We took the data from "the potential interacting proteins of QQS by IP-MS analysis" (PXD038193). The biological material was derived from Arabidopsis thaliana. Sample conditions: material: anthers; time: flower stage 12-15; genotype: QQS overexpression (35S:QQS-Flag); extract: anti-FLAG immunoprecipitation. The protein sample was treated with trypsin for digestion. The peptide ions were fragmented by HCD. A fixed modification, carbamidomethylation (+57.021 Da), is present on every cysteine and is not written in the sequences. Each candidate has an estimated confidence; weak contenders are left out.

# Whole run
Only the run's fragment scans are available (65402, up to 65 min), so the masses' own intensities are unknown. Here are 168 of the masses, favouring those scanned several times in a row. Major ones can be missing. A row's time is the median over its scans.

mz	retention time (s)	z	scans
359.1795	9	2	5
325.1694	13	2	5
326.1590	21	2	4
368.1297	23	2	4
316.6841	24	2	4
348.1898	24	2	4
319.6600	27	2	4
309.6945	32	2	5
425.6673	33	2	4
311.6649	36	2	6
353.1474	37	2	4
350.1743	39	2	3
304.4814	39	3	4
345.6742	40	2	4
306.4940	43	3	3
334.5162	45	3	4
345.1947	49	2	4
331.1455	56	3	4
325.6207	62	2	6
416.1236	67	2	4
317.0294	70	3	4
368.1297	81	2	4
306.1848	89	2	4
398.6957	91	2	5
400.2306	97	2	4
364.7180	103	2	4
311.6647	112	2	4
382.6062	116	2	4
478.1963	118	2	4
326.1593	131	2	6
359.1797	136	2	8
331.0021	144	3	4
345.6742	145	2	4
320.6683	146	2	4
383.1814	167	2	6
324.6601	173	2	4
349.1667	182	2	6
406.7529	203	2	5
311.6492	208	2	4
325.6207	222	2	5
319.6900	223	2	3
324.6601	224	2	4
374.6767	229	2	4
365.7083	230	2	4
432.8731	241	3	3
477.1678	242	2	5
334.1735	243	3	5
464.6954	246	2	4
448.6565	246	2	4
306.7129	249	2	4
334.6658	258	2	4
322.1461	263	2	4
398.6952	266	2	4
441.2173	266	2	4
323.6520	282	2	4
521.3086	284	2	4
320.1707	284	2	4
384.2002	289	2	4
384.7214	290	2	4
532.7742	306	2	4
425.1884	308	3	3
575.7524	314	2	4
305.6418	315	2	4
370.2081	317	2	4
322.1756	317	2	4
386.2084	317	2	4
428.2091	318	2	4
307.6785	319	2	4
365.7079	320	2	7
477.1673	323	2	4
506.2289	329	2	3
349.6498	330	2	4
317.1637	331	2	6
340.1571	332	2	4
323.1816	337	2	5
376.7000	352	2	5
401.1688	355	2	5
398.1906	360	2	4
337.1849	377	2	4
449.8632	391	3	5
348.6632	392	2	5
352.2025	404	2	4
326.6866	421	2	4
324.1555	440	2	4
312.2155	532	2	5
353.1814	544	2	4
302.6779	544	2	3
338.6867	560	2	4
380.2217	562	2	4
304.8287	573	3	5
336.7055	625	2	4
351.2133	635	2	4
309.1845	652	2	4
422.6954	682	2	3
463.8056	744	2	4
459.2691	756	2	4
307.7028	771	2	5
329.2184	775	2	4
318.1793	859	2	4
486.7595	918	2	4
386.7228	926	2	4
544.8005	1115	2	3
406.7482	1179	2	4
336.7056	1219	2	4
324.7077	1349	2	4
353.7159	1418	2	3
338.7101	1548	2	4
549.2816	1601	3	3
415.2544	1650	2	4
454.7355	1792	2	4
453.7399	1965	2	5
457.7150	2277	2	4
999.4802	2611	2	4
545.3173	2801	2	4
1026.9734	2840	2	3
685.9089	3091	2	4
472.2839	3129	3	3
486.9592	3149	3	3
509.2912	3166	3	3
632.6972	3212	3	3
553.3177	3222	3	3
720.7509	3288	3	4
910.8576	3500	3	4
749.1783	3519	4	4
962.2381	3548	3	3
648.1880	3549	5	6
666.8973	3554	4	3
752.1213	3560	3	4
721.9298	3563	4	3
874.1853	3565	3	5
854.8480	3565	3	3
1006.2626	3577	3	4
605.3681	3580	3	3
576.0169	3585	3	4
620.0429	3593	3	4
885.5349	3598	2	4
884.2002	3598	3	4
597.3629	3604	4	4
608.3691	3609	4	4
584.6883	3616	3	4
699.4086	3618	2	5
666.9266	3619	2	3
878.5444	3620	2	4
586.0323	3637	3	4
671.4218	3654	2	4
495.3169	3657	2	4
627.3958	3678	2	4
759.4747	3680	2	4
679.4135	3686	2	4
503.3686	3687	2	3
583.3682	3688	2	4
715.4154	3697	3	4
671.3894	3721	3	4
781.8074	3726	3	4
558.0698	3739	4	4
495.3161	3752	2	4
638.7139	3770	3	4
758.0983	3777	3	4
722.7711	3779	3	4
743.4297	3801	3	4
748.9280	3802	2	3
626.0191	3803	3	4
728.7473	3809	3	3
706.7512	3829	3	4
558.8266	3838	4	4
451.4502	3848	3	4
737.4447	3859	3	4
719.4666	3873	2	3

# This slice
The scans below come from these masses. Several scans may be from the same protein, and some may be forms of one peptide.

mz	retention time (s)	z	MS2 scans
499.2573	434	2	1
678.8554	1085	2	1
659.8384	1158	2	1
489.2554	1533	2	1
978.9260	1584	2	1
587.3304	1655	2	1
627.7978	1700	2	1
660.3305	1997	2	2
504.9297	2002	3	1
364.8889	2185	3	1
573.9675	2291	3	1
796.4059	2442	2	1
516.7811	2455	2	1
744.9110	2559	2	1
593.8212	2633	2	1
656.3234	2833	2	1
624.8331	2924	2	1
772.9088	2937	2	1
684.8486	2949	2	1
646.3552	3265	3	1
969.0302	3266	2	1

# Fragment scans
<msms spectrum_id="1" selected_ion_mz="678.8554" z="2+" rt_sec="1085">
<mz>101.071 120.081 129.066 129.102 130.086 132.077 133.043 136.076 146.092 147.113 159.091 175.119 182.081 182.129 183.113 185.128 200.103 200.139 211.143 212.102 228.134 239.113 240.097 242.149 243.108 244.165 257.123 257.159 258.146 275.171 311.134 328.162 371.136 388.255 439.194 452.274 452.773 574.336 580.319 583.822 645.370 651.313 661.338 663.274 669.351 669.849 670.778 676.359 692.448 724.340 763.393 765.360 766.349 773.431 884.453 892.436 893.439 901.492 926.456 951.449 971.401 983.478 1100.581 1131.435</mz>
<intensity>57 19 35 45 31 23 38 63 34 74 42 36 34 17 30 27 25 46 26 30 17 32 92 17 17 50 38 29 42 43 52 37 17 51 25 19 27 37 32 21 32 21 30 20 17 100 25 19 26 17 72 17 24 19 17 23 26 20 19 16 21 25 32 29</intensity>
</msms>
Annotated peaks:
101.071: a1
129.102: y1-H2O
130.086: y1-NH3
147.113: y1
159.091: Imm-W
200.103: QA internal
239.113: b2-H2O
240.097: b2-NH3
242.149: LQ internal
257.123: b2
257.159: y2-H2O
258.146: y2-NH3
275.171: y2
311.134: b3-NH3
328.162: b3
388.255: y3
439.194: b4-NH3
574.336: y4
645.370: y5
669.849: precursor-H2O 2+
765.360: b7-H2O
766.349: b7-NH3
773.431: y6
884.453: y7-NH3
901.492: y7
951.449: b8-H2O
1100.581: y9
Matches: {"QQAQQQAWLQK": 0.99}

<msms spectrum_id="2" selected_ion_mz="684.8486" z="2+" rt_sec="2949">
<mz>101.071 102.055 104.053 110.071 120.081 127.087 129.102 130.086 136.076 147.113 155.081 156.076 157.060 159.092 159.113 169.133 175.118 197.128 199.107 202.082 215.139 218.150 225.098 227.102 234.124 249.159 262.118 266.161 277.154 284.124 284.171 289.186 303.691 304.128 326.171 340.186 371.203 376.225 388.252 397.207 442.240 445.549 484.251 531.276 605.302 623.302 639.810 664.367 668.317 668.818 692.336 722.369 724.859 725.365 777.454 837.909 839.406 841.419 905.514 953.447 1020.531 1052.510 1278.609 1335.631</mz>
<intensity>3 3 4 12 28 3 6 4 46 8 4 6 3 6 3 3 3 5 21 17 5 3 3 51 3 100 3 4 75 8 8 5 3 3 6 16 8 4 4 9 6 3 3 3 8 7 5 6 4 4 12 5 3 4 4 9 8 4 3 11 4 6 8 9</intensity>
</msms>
Annotated peaks:
101.071: Imm-Q
102.055: Imm-E
120.081: Imm-F
129.102: y1-H2O
130.086: y1-NH3
147.113: y1
202.082: b2
218.150: y2
289.186: y3
388.252: y4
664.367: y6
777.454: y7
905.514: y8
1020.531: y9
Matches: {"SNFDQLFEVAAK": 0.90}

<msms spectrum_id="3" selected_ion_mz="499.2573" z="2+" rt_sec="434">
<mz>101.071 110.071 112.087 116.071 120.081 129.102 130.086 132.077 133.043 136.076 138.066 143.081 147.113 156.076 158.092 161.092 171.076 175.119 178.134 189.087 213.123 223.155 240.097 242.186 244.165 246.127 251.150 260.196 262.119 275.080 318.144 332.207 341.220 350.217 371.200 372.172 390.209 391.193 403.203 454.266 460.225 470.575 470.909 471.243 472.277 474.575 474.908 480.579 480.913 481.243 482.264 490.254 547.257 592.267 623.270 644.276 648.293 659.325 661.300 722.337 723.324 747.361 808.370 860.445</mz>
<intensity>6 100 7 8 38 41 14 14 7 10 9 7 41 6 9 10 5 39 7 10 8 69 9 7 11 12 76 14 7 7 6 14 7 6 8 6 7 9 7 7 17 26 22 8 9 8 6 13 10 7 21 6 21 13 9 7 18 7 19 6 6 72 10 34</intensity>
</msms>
Annotated peaks:
101.071: Imm-Q
110.071: Imm-H
112.087: Imm-R-NH3
158.092: y1-NH3
175.119: y1
223.155: a2
251.150: b2
332.207: b3-H2O
341.220: LVQ internal
350.217: b3
391.193: y3
490.254: precursor-H2O 2+
648.293: y5
747.361: y6
860.445: y7
Matches: {"HLVQESER": 0.98}

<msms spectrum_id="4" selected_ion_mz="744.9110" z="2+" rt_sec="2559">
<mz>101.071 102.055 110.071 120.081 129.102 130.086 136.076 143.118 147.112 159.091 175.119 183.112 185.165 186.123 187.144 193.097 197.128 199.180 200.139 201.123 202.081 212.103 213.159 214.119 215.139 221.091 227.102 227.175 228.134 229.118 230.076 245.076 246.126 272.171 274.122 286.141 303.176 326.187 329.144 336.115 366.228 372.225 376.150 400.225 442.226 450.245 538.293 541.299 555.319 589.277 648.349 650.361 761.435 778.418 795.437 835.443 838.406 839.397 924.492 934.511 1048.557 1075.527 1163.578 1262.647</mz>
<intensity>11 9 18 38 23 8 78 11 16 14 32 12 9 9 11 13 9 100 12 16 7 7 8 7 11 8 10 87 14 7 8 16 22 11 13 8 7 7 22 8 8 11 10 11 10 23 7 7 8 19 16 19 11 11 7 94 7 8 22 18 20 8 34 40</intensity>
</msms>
Annotated peaks:
101.071: Imm-Q
120.081: Imm-F
175.119: y1
183.112: SI-H2O internal
185.165: IV-CO internal
186.123: NV-CO internal
199.180: a2
201.123: SI internal
202.081: DN-CO internal
213.159: IV internal
214.119: NV internal
227.175: b2
230.076: DN internal
303.176: y2
329.144: VDN internal
442.226: IVDN internal
450.245: y3
538.293: b5-NH3
555.319: b5
650.361: y5
778.418: y6
835.443: y7
934.511: y8
1048.557: y9
1163.578: y10
1262.647: y11
Matches: {"IIVDNVGQSIFQR": 0.99}

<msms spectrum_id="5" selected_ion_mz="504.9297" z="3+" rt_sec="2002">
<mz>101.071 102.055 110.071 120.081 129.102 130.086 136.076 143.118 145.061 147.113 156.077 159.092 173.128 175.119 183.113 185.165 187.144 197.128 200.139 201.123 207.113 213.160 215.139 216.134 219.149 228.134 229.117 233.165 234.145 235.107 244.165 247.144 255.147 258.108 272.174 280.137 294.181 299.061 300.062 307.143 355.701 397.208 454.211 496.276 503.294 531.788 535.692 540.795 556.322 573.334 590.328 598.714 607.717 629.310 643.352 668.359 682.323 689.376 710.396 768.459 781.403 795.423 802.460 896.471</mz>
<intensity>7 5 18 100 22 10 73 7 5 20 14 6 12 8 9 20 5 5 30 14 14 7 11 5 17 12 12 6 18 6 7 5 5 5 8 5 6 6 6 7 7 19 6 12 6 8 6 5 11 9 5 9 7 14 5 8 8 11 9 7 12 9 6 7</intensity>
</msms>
Annotated peaks:
101.071: Imm-Q
102.055: a1
110.071: Imm-H
120.081: Imm-F
175.119: y1
255.147: y2-NH3
272.174: y2
355.701: y6 2+
531.788: y9-H2O 2+
540.795: y9 2+
573.334: y5
590.328: y10 2+
710.396: y6
Matches: {"EGFVEQIHSTLPR": 0.98}

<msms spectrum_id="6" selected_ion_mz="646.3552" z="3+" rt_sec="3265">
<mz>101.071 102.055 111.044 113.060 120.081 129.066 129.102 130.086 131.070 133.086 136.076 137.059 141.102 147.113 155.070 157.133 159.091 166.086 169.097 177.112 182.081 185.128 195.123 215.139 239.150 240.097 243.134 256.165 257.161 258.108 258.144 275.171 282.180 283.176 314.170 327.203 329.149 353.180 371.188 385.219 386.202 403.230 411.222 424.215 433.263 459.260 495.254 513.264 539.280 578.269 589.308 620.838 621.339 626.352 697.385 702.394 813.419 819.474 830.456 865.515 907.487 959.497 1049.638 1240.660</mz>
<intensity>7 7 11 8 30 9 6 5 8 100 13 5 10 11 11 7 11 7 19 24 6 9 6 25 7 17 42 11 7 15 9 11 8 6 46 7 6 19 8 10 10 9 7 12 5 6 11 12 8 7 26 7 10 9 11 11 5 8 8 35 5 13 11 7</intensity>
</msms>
Annotated peaks:
101.071: Imm-Q
102.055: a1
129.102: y1-H2O
130.086: y1-NH3
147.113: y1
159.091: Imm-W
240.097: b2-H2O
256.165: LAA internal
257.161: y2-H2O
258.108: b2
258.144: y2-NH3
275.171: y2
282.180: IAP internal
314.170: ALE internal
327.203: AAIA internal
353.180: b3-H2O
371.188: b3
385.219: y3-H2O
386.202: y3-NH3
403.230: y3
411.222: PALE internal
424.215: b4-H2O
495.254: b5-H2O
513.264: b5
539.280: PALEQ internal
589.308: y4
620.838: y10 2+
621.339: y10 2+ iso1
626.352: b6
697.385: b7
702.394: y5
813.419: y6-NH3
830.456: y6
959.497: y7
1240.660: y10
Matches: {"EQLAAIAPALEQLWQQK": 0.99}

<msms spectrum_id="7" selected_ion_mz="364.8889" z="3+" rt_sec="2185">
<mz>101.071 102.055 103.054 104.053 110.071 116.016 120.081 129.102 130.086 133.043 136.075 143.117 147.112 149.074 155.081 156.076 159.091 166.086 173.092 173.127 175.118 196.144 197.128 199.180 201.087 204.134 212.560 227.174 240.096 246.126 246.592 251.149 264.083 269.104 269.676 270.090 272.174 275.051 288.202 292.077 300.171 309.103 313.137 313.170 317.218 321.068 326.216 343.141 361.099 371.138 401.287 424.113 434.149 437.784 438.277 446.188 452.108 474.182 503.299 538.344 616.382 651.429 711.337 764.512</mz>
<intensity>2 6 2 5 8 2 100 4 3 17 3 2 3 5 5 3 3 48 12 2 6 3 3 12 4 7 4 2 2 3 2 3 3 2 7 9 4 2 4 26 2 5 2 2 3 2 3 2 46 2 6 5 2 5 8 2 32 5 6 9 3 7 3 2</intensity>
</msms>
Annotated peaks:
101.071: Imm-Q
102.055: Imm-E
110.071: Imm-H
173.092: a2
175.118: y1
201.087: b2
269.676: y4 2+
288.202: y2
326.216: y5 2+
401.287: y3
438.277: y7-NH3 2+
538.344: y4
651.429: y5
764.512: y6
Matches: {"AEQLLHLLR": 0.90}

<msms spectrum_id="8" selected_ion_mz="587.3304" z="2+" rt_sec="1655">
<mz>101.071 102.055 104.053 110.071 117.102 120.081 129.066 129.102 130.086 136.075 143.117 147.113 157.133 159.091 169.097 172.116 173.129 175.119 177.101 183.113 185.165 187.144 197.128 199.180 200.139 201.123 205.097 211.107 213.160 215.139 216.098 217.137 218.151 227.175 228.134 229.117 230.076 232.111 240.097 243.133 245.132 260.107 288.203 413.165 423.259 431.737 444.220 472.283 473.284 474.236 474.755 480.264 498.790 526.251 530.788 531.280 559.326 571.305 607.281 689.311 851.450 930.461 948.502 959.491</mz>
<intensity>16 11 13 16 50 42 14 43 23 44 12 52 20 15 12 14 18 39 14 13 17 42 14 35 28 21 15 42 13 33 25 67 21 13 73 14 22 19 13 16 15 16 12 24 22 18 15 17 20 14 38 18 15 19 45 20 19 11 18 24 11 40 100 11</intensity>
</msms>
Annotated peaks:
104.053: Imm-M
129.102: y1-H2O
130.086: y1-NH3
147.113: y1
200.139: y2-H2O
201.123: y2-NH3
218.151: y2
498.790: y10-CH4SO 2+
530.788: y10 2+
Matches: {"IPAM(ox)VDTLVAK": 0.90}

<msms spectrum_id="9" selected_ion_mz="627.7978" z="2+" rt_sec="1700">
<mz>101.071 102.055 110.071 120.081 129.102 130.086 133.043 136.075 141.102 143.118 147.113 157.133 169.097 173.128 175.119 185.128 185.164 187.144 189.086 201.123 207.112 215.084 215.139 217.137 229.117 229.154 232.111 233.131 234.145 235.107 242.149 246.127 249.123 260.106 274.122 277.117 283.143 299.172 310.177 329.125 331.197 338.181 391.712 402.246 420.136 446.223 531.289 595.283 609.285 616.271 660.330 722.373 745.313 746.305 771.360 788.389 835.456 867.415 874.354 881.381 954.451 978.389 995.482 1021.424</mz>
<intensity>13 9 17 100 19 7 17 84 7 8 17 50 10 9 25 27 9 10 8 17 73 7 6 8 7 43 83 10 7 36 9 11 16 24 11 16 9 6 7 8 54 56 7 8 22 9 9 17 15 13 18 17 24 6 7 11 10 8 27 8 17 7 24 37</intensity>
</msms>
Annotated peaks:
129.102: y1-H2O
130.086: y1-NH3
133.043: a1
136.075: Imm-Y
147.113: y1
232.111: a2
234.145: y2
260.106: b2
331.197: y3
420.136: b3
446.223: y4
609.285: y5
722.373: y6
835.456: y7
995.482: y8
Matches: {"CVCIIYDPSK": 0.99}

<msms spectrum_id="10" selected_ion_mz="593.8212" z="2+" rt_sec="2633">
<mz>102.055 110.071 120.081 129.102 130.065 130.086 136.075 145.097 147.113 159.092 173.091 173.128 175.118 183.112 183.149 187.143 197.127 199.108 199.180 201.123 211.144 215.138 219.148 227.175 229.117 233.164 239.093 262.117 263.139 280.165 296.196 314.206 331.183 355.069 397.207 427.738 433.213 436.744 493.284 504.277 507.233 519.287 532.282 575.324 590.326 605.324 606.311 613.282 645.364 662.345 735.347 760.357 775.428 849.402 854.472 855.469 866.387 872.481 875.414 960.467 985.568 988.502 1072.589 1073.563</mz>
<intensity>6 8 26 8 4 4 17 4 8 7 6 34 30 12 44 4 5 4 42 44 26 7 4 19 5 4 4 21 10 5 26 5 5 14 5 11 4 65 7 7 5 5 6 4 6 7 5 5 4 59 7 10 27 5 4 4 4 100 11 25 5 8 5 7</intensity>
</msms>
Annotated peaks:
102.055: Imm-E
120.081: Imm-F
129.102: y1-H2O
130.086: y1-NH3
136.075: Imm-Y
147.113: y1
199.180: a2
227.175: b2
296.196: b3-H2O
314.206: b3
397.207: y3
613.282: y5
760.357: y6
960.467: y8
Matches: {"ILSLFSESYK": 0.99}
Probable co-eluting peptide: LSLPLGTTLDR (2+, m/z 593.35): y1 175.118, b2 201.123, y4 504.277, y5 605.324, y6 662.345, y7 775.428, y8 872.481, y9 985.568

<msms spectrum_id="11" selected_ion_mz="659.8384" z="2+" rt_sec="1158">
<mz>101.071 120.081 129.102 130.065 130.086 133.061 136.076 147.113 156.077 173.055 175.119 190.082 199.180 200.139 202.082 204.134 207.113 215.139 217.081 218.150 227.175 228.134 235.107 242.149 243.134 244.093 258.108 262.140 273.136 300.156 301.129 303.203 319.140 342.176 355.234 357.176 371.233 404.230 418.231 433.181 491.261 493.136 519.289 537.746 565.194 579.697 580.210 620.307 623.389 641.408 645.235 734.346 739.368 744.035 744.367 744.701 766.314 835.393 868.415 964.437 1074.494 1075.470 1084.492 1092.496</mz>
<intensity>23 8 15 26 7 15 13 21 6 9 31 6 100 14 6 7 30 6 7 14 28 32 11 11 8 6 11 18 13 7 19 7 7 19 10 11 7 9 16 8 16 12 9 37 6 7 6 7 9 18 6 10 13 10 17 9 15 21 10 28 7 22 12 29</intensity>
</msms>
Annotated peaks:
101.071: Imm-Q
129.102: y1-H2O
130.086: y1-NH3
147.113: y1
199.180: a2
200.139: y2-H2O
218.150: y2
227.175: b2
355.234: b3
404.230: y3
491.261: y4
537.746: y9-H2O 2+
620.307: y5
734.346: y6
835.393: y7
964.437: y8
1074.494: y9-H2O
1075.470: y9-NH3
1084.492: b9-NH3
1092.496: y9
Matches: {"IIQETNESWAK": 0.99}

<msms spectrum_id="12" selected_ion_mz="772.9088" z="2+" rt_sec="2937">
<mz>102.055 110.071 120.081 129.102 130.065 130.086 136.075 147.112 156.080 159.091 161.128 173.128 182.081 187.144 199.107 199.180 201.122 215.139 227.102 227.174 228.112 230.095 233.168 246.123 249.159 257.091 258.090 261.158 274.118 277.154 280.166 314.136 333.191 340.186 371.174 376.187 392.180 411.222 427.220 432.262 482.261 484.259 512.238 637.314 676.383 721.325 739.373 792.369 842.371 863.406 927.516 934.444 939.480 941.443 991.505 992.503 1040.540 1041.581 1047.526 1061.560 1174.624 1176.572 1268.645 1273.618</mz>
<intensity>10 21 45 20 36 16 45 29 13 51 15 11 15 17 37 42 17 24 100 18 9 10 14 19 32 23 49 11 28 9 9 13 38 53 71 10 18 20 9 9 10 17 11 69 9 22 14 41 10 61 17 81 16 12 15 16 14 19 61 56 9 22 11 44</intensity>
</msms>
Annotated peaks:
136.075: Imm-Y
249.159: a2
277.154: b2
392.180: b3
739.373: y6
939.480: y8
1040.540: y9
1268.645: y11
Matches: {"YIDLTSIYINSSR": 0.55, "PCIIPLEGGVASGFK": 0.15}
The fragments do not clearly separate these candidates.
Probable co-eluting peptide: WSPELAAACEVWK (2+, m/z 773.87): y1 147.112, b2 274.118, y2 333.191, y3 432.262, y6 792.369, y7 863.406, y8 934.444, y9 1047.526, y10 1176.572, y11 1273.618

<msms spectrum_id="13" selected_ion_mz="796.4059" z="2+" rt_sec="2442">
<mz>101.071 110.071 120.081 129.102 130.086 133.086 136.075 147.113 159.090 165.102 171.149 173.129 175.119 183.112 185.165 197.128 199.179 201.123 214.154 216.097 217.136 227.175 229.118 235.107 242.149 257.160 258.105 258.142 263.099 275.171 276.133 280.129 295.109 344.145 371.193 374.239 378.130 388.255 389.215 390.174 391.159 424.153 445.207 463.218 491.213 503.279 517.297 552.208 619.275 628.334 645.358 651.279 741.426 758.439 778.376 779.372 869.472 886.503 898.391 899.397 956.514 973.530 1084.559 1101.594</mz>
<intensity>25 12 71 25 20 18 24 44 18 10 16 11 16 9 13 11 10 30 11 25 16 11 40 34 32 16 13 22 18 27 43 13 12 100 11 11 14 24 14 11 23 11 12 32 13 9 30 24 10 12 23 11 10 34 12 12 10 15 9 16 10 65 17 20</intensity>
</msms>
Annotated peaks:
101.071: Imm-Q
120.081: Imm-F
129.102: y1-H2O
130.086: y1-NH3
147.113: y1
201.123: a2
214.154: QL-CO internal
216.097: QS internal
229.118: b2
242.149: QL internal
257.160: y2-H2O
258.142: y2-NH3
275.171: y2
276.133: FQ internal
344.145: b3
371.193: LQE internal
378.130: DDF internal
388.255: y3
391.159: DFQ internal
463.218: a4
491.213: b4
517.297: y4
619.275: b5
628.334: y5-NH3
645.358: y5
758.439: y6
869.472: y7-NH3
886.503: y7
973.530: y8
1084.559: y9-NH3
1101.594: y9
Matches: {"LDDFQSQLQELQK": 0.99}

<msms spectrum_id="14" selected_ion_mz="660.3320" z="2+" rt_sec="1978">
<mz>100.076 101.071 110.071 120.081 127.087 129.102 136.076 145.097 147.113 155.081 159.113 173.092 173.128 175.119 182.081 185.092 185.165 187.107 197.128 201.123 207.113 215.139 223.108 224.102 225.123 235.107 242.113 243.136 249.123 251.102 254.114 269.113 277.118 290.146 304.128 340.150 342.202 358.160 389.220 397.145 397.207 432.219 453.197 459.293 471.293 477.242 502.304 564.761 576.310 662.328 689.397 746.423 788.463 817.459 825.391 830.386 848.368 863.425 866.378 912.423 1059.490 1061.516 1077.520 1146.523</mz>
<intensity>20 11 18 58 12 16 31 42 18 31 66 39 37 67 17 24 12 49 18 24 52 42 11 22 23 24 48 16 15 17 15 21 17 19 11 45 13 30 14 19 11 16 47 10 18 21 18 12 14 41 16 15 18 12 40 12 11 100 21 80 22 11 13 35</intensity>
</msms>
Annotated peaks:
101.071: Imm-Q
129.102: y1-H2O
147.113: y1
159.113: a2
187.107: b2
201.123: y2-NH3
459.293: y4
689.397: y6
746.423: y7
817.459: y8
Matches: {"SVADEAGMVLQAK via the M+1 peak": 0.90}

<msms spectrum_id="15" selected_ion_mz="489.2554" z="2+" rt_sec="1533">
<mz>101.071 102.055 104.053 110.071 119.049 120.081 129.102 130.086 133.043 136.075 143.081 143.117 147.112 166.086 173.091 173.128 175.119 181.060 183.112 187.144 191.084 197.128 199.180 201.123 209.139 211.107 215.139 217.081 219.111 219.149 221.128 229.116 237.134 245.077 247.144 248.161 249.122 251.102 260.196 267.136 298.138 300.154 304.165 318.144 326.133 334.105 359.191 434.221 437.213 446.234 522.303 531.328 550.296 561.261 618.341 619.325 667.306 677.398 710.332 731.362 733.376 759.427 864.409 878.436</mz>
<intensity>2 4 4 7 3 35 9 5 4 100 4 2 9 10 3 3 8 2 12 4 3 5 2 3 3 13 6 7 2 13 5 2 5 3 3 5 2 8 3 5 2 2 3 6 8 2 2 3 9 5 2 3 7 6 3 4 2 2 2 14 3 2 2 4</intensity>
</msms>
Annotated peaks:
102.055: Imm-E
120.081: Imm-F
175.119: y1
219.149: a2
247.144: b2
300.154: IDA internal
304.165: b3
446.234: y4
561.261: y5
731.362: y7
878.436: y8
Matches: {"VFGIDAAER": 0.99}

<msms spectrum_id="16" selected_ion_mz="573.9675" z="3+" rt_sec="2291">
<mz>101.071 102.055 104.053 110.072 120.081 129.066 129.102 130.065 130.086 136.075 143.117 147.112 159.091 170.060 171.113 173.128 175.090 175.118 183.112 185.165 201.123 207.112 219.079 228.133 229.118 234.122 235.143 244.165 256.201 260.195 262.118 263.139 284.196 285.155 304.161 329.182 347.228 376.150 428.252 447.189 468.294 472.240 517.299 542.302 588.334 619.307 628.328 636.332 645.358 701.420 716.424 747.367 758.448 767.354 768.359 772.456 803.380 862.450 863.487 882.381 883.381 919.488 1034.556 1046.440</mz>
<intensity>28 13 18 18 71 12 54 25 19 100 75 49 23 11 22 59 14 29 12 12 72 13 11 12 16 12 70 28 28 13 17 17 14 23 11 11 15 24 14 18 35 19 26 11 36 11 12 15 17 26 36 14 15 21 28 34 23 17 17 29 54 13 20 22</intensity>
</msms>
Against scan 13, the neutral mass is about 128.08 Da heavier. Recurring here: that scan's y1, y4, y5 and y6. Moved by the same mass: scan 13's b3 to 472.240 (b4 here), b4 to 619.307 (b5 here), b5 to 747.367 (b6 here).
Annotated peaks:
101.071: Imm-Q
102.055: Imm-E
120.081: Imm-F
129.102: y1-H2O
130.086: y1-NH3
147.112: y1
472.240: b4
517.299: y4
619.307: b5
628.328: y5-NH3
645.358: y5
747.367: b6
758.448: y6
Matches: {"KLDDFQSQLQELQK": 0.98}

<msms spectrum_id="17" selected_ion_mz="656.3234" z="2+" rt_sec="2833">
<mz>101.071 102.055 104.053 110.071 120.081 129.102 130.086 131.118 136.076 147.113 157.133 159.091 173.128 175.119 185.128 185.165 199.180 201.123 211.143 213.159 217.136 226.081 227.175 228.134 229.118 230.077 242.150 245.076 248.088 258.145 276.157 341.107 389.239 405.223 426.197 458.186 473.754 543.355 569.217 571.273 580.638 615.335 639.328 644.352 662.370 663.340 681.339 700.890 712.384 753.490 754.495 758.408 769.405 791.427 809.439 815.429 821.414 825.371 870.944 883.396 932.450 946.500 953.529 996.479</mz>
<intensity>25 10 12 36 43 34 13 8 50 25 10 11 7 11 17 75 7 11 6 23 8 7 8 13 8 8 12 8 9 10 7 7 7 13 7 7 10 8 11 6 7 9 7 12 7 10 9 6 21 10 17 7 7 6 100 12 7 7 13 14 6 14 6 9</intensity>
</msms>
Annotated peaks:
102.055: Imm-E
104.053: Imm-M
136.076: Imm-Y
157.133: a2
175.119: y1
185.128: b2
639.328: y5
883.396: y7
996.479: y8
Matches: {"LAMLDEYGMLR": 0.75}

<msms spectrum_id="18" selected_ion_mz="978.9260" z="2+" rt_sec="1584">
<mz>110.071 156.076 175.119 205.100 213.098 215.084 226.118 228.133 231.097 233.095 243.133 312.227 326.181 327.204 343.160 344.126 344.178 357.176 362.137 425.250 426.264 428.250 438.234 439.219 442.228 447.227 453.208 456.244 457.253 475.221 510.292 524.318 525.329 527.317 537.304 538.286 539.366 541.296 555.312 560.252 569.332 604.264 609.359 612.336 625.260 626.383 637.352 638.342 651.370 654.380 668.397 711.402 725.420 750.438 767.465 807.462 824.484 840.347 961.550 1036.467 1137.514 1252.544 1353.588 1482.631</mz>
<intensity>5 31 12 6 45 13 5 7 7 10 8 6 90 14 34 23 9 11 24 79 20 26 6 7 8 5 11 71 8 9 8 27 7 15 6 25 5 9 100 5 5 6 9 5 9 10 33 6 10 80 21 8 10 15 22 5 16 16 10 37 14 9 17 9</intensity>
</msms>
Annotated peaks:
175.119: y1
205.100: a2
215.084: b2-H2O
233.095: b2
344.126: b3-H2O
362.137: b3
447.227: a4
453.208: y3
475.221: b4
560.252: y10-H2O 2+
604.264: b5
625.260: y5
840.347: y7
1036.467: y9
1137.514: y10
1252.544: y11
1353.588: y12
1482.631: y13
Matches: {"MTELETDTPVSQGDYDR": 0.99}

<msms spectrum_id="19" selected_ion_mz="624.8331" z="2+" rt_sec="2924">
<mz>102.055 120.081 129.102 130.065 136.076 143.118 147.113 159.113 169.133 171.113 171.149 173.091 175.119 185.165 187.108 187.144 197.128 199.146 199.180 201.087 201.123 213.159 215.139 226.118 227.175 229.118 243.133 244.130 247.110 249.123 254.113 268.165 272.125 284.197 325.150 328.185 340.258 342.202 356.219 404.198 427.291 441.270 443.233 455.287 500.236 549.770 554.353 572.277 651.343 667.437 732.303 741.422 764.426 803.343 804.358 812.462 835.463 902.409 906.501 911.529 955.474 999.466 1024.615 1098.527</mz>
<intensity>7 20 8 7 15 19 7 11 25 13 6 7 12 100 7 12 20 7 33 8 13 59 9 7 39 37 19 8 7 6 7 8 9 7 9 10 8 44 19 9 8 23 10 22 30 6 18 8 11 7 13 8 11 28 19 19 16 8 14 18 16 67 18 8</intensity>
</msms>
Annotated peaks:
102.055: a1
120.081: Imm-F
173.091: a2
175.119: y1
201.087: b2
244.130: a3
254.113: b3-H2O
272.125: b3
325.150: b4-H2O
651.343: y5
764.426: y6
835.463: y7
906.501: y8
Matches: {"EAAAAALSEFIR": 0.90}

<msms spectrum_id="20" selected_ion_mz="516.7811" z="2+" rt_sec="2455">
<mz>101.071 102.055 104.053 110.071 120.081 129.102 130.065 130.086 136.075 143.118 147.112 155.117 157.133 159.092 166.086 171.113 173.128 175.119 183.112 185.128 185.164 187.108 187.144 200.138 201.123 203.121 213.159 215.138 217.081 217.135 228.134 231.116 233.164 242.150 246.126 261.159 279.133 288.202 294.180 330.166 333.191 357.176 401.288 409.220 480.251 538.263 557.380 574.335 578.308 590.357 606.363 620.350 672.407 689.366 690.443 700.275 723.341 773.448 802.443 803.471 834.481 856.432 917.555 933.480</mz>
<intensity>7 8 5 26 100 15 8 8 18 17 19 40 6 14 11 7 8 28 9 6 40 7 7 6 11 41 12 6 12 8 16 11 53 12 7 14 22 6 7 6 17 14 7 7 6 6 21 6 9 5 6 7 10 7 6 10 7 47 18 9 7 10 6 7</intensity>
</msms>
Annotated peaks:
101.071: Imm-Q
104.053: Imm-M
129.102: y1-H2O
130.086: y1-NH3
147.112: y1
159.092: Imm-W
203.121: a2
231.116: b2
333.191: y2
574.335: y4
689.366: y5
802.443: y6
933.480: y7
Matches: {"VMIDQIWK": 0.99}

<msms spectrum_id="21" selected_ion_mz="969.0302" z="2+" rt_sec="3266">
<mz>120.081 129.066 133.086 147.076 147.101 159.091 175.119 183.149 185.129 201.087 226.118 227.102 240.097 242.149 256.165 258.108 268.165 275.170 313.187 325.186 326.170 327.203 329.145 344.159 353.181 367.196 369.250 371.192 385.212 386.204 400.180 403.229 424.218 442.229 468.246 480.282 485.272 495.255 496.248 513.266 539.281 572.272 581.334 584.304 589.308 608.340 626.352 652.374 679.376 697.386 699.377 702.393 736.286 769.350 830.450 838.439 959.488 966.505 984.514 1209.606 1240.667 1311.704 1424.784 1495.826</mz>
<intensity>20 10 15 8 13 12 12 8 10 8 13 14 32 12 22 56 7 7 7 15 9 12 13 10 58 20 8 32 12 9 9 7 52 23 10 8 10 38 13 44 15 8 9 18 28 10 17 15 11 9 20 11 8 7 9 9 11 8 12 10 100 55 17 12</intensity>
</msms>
Same neutral mass as scan 6, at another charge and at about the same time. Recurring here: scan 6's b7, y2, y3, y4, y5, y6, y7 and y10.
Annotated peaks:
159.091: Imm-W
185.129: LA internal
240.097: b2-H2O
242.149: QL internal
256.165: LAA internal
258.108: b2
275.170: y2
313.187: QLA internal
327.203: AAIA internal
353.181: b3-H2O
369.250: LAAI internal
371.192: b3
386.204: y3-NH3
403.229: y3
424.218: b4-H2O
442.229: b4
485.272: a5
495.255: b5-H2O
513.266: b5
539.281: PALEQ internal
589.308: y4
608.340: b6-H2O
626.352: b6
679.376: b7-H2O
697.386: b7
702.393: y5
830.450: y6
959.488: y7
1240.667: y10
1311.704: y11
1424.784: y12
1495.826: y13
Matches: {"EQLAAIAPALEQLWQQK": 0.99}

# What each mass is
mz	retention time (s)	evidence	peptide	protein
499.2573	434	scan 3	HLVQESER	SGR6
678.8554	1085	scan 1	QQAQQQAWLQK	TIF3H1
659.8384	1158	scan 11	IIQETNESWAK	PPA6
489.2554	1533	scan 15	VFGIDAAER	At5g09450
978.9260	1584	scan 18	MTELETDTPVSQGDYDR	TIF3H1
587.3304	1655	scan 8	IPAM(ox)VDTLVAK	MAP65-1
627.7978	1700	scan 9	CVCIIYDPSK	TIF3H1
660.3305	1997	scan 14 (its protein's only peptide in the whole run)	SVADEAGMVLQAK via the M+1 peak	PFD5 (rests on one peptide)
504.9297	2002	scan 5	EGFVEQIHSTLPR	SGR6
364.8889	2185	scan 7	AEQLLHLLR	SGR6
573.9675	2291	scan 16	KLDDFQSQLQELQK	MAP65-1
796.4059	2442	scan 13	LDDFQSQLQELQK	MAP65-1
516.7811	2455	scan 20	VMIDQIWK	At5g09450
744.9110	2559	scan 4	IIVDNVGQSIFQR	SGR6
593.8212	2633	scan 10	ILSLFSESYK	SGR6
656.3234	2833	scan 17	LAMLDEYGMLR (uncertain)	MAP65-1, if the peptide is right
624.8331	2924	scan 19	EAAAAALSEFIR	SGR6
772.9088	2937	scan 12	YIDLTSIYINSSR (uncertain)	At5g09450, if the peptide is right
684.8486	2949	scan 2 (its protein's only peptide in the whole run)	SNFDQLFEVAAK	PFD5 (rests on one peptide)
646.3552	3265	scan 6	EQLAAIAPALEQLWQQK	MAP65-1
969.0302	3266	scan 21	EQLAAIAPALEQLWQQK	MAP65-1

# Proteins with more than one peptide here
- Scans 1, 9 and 18: 3 peptides of Eukaryotic translation initiation factor 3 subunit H (TIF3H1, Q9C5Z2). These scans cover residues 132-141, 200-216 and 256-266 of its 337 residues.
- Scans 2 and 14: 2 peptides of Prefoldin subunit 5 (PFD5, P57742). These scans cover residues 115-126 and 129-141 of its 151 residues.
- Scans 3, 4, 5, 7, 10 and 19: 6 peptides of Protein SHOOT GRAVITROPISM 6 (SGR6, F4IP13). These scans cover residues 729-751, 931-939, 1394-1405, 1533-1545 and 1604-1611 of its 1716 residues.
- Scans 6, 8, 13, 16 and 21: 4 peptides of 65-kDa microtubule-associated protein 1 (MAP65-1, Q9FLP0). These scans cover residues 102-118, 159-172 and 430-440 of its 587 residues. Scan 17 may belong here too.
- Scans 15 and 20: 2 peptides of Pentatricopeptide repeat-containing protein At5g09450, mitochondrial (At5g09450, Q94B59). These scans cover residues 136-144 and 316-323 of its 409 residues. Scan 12 may belong here too.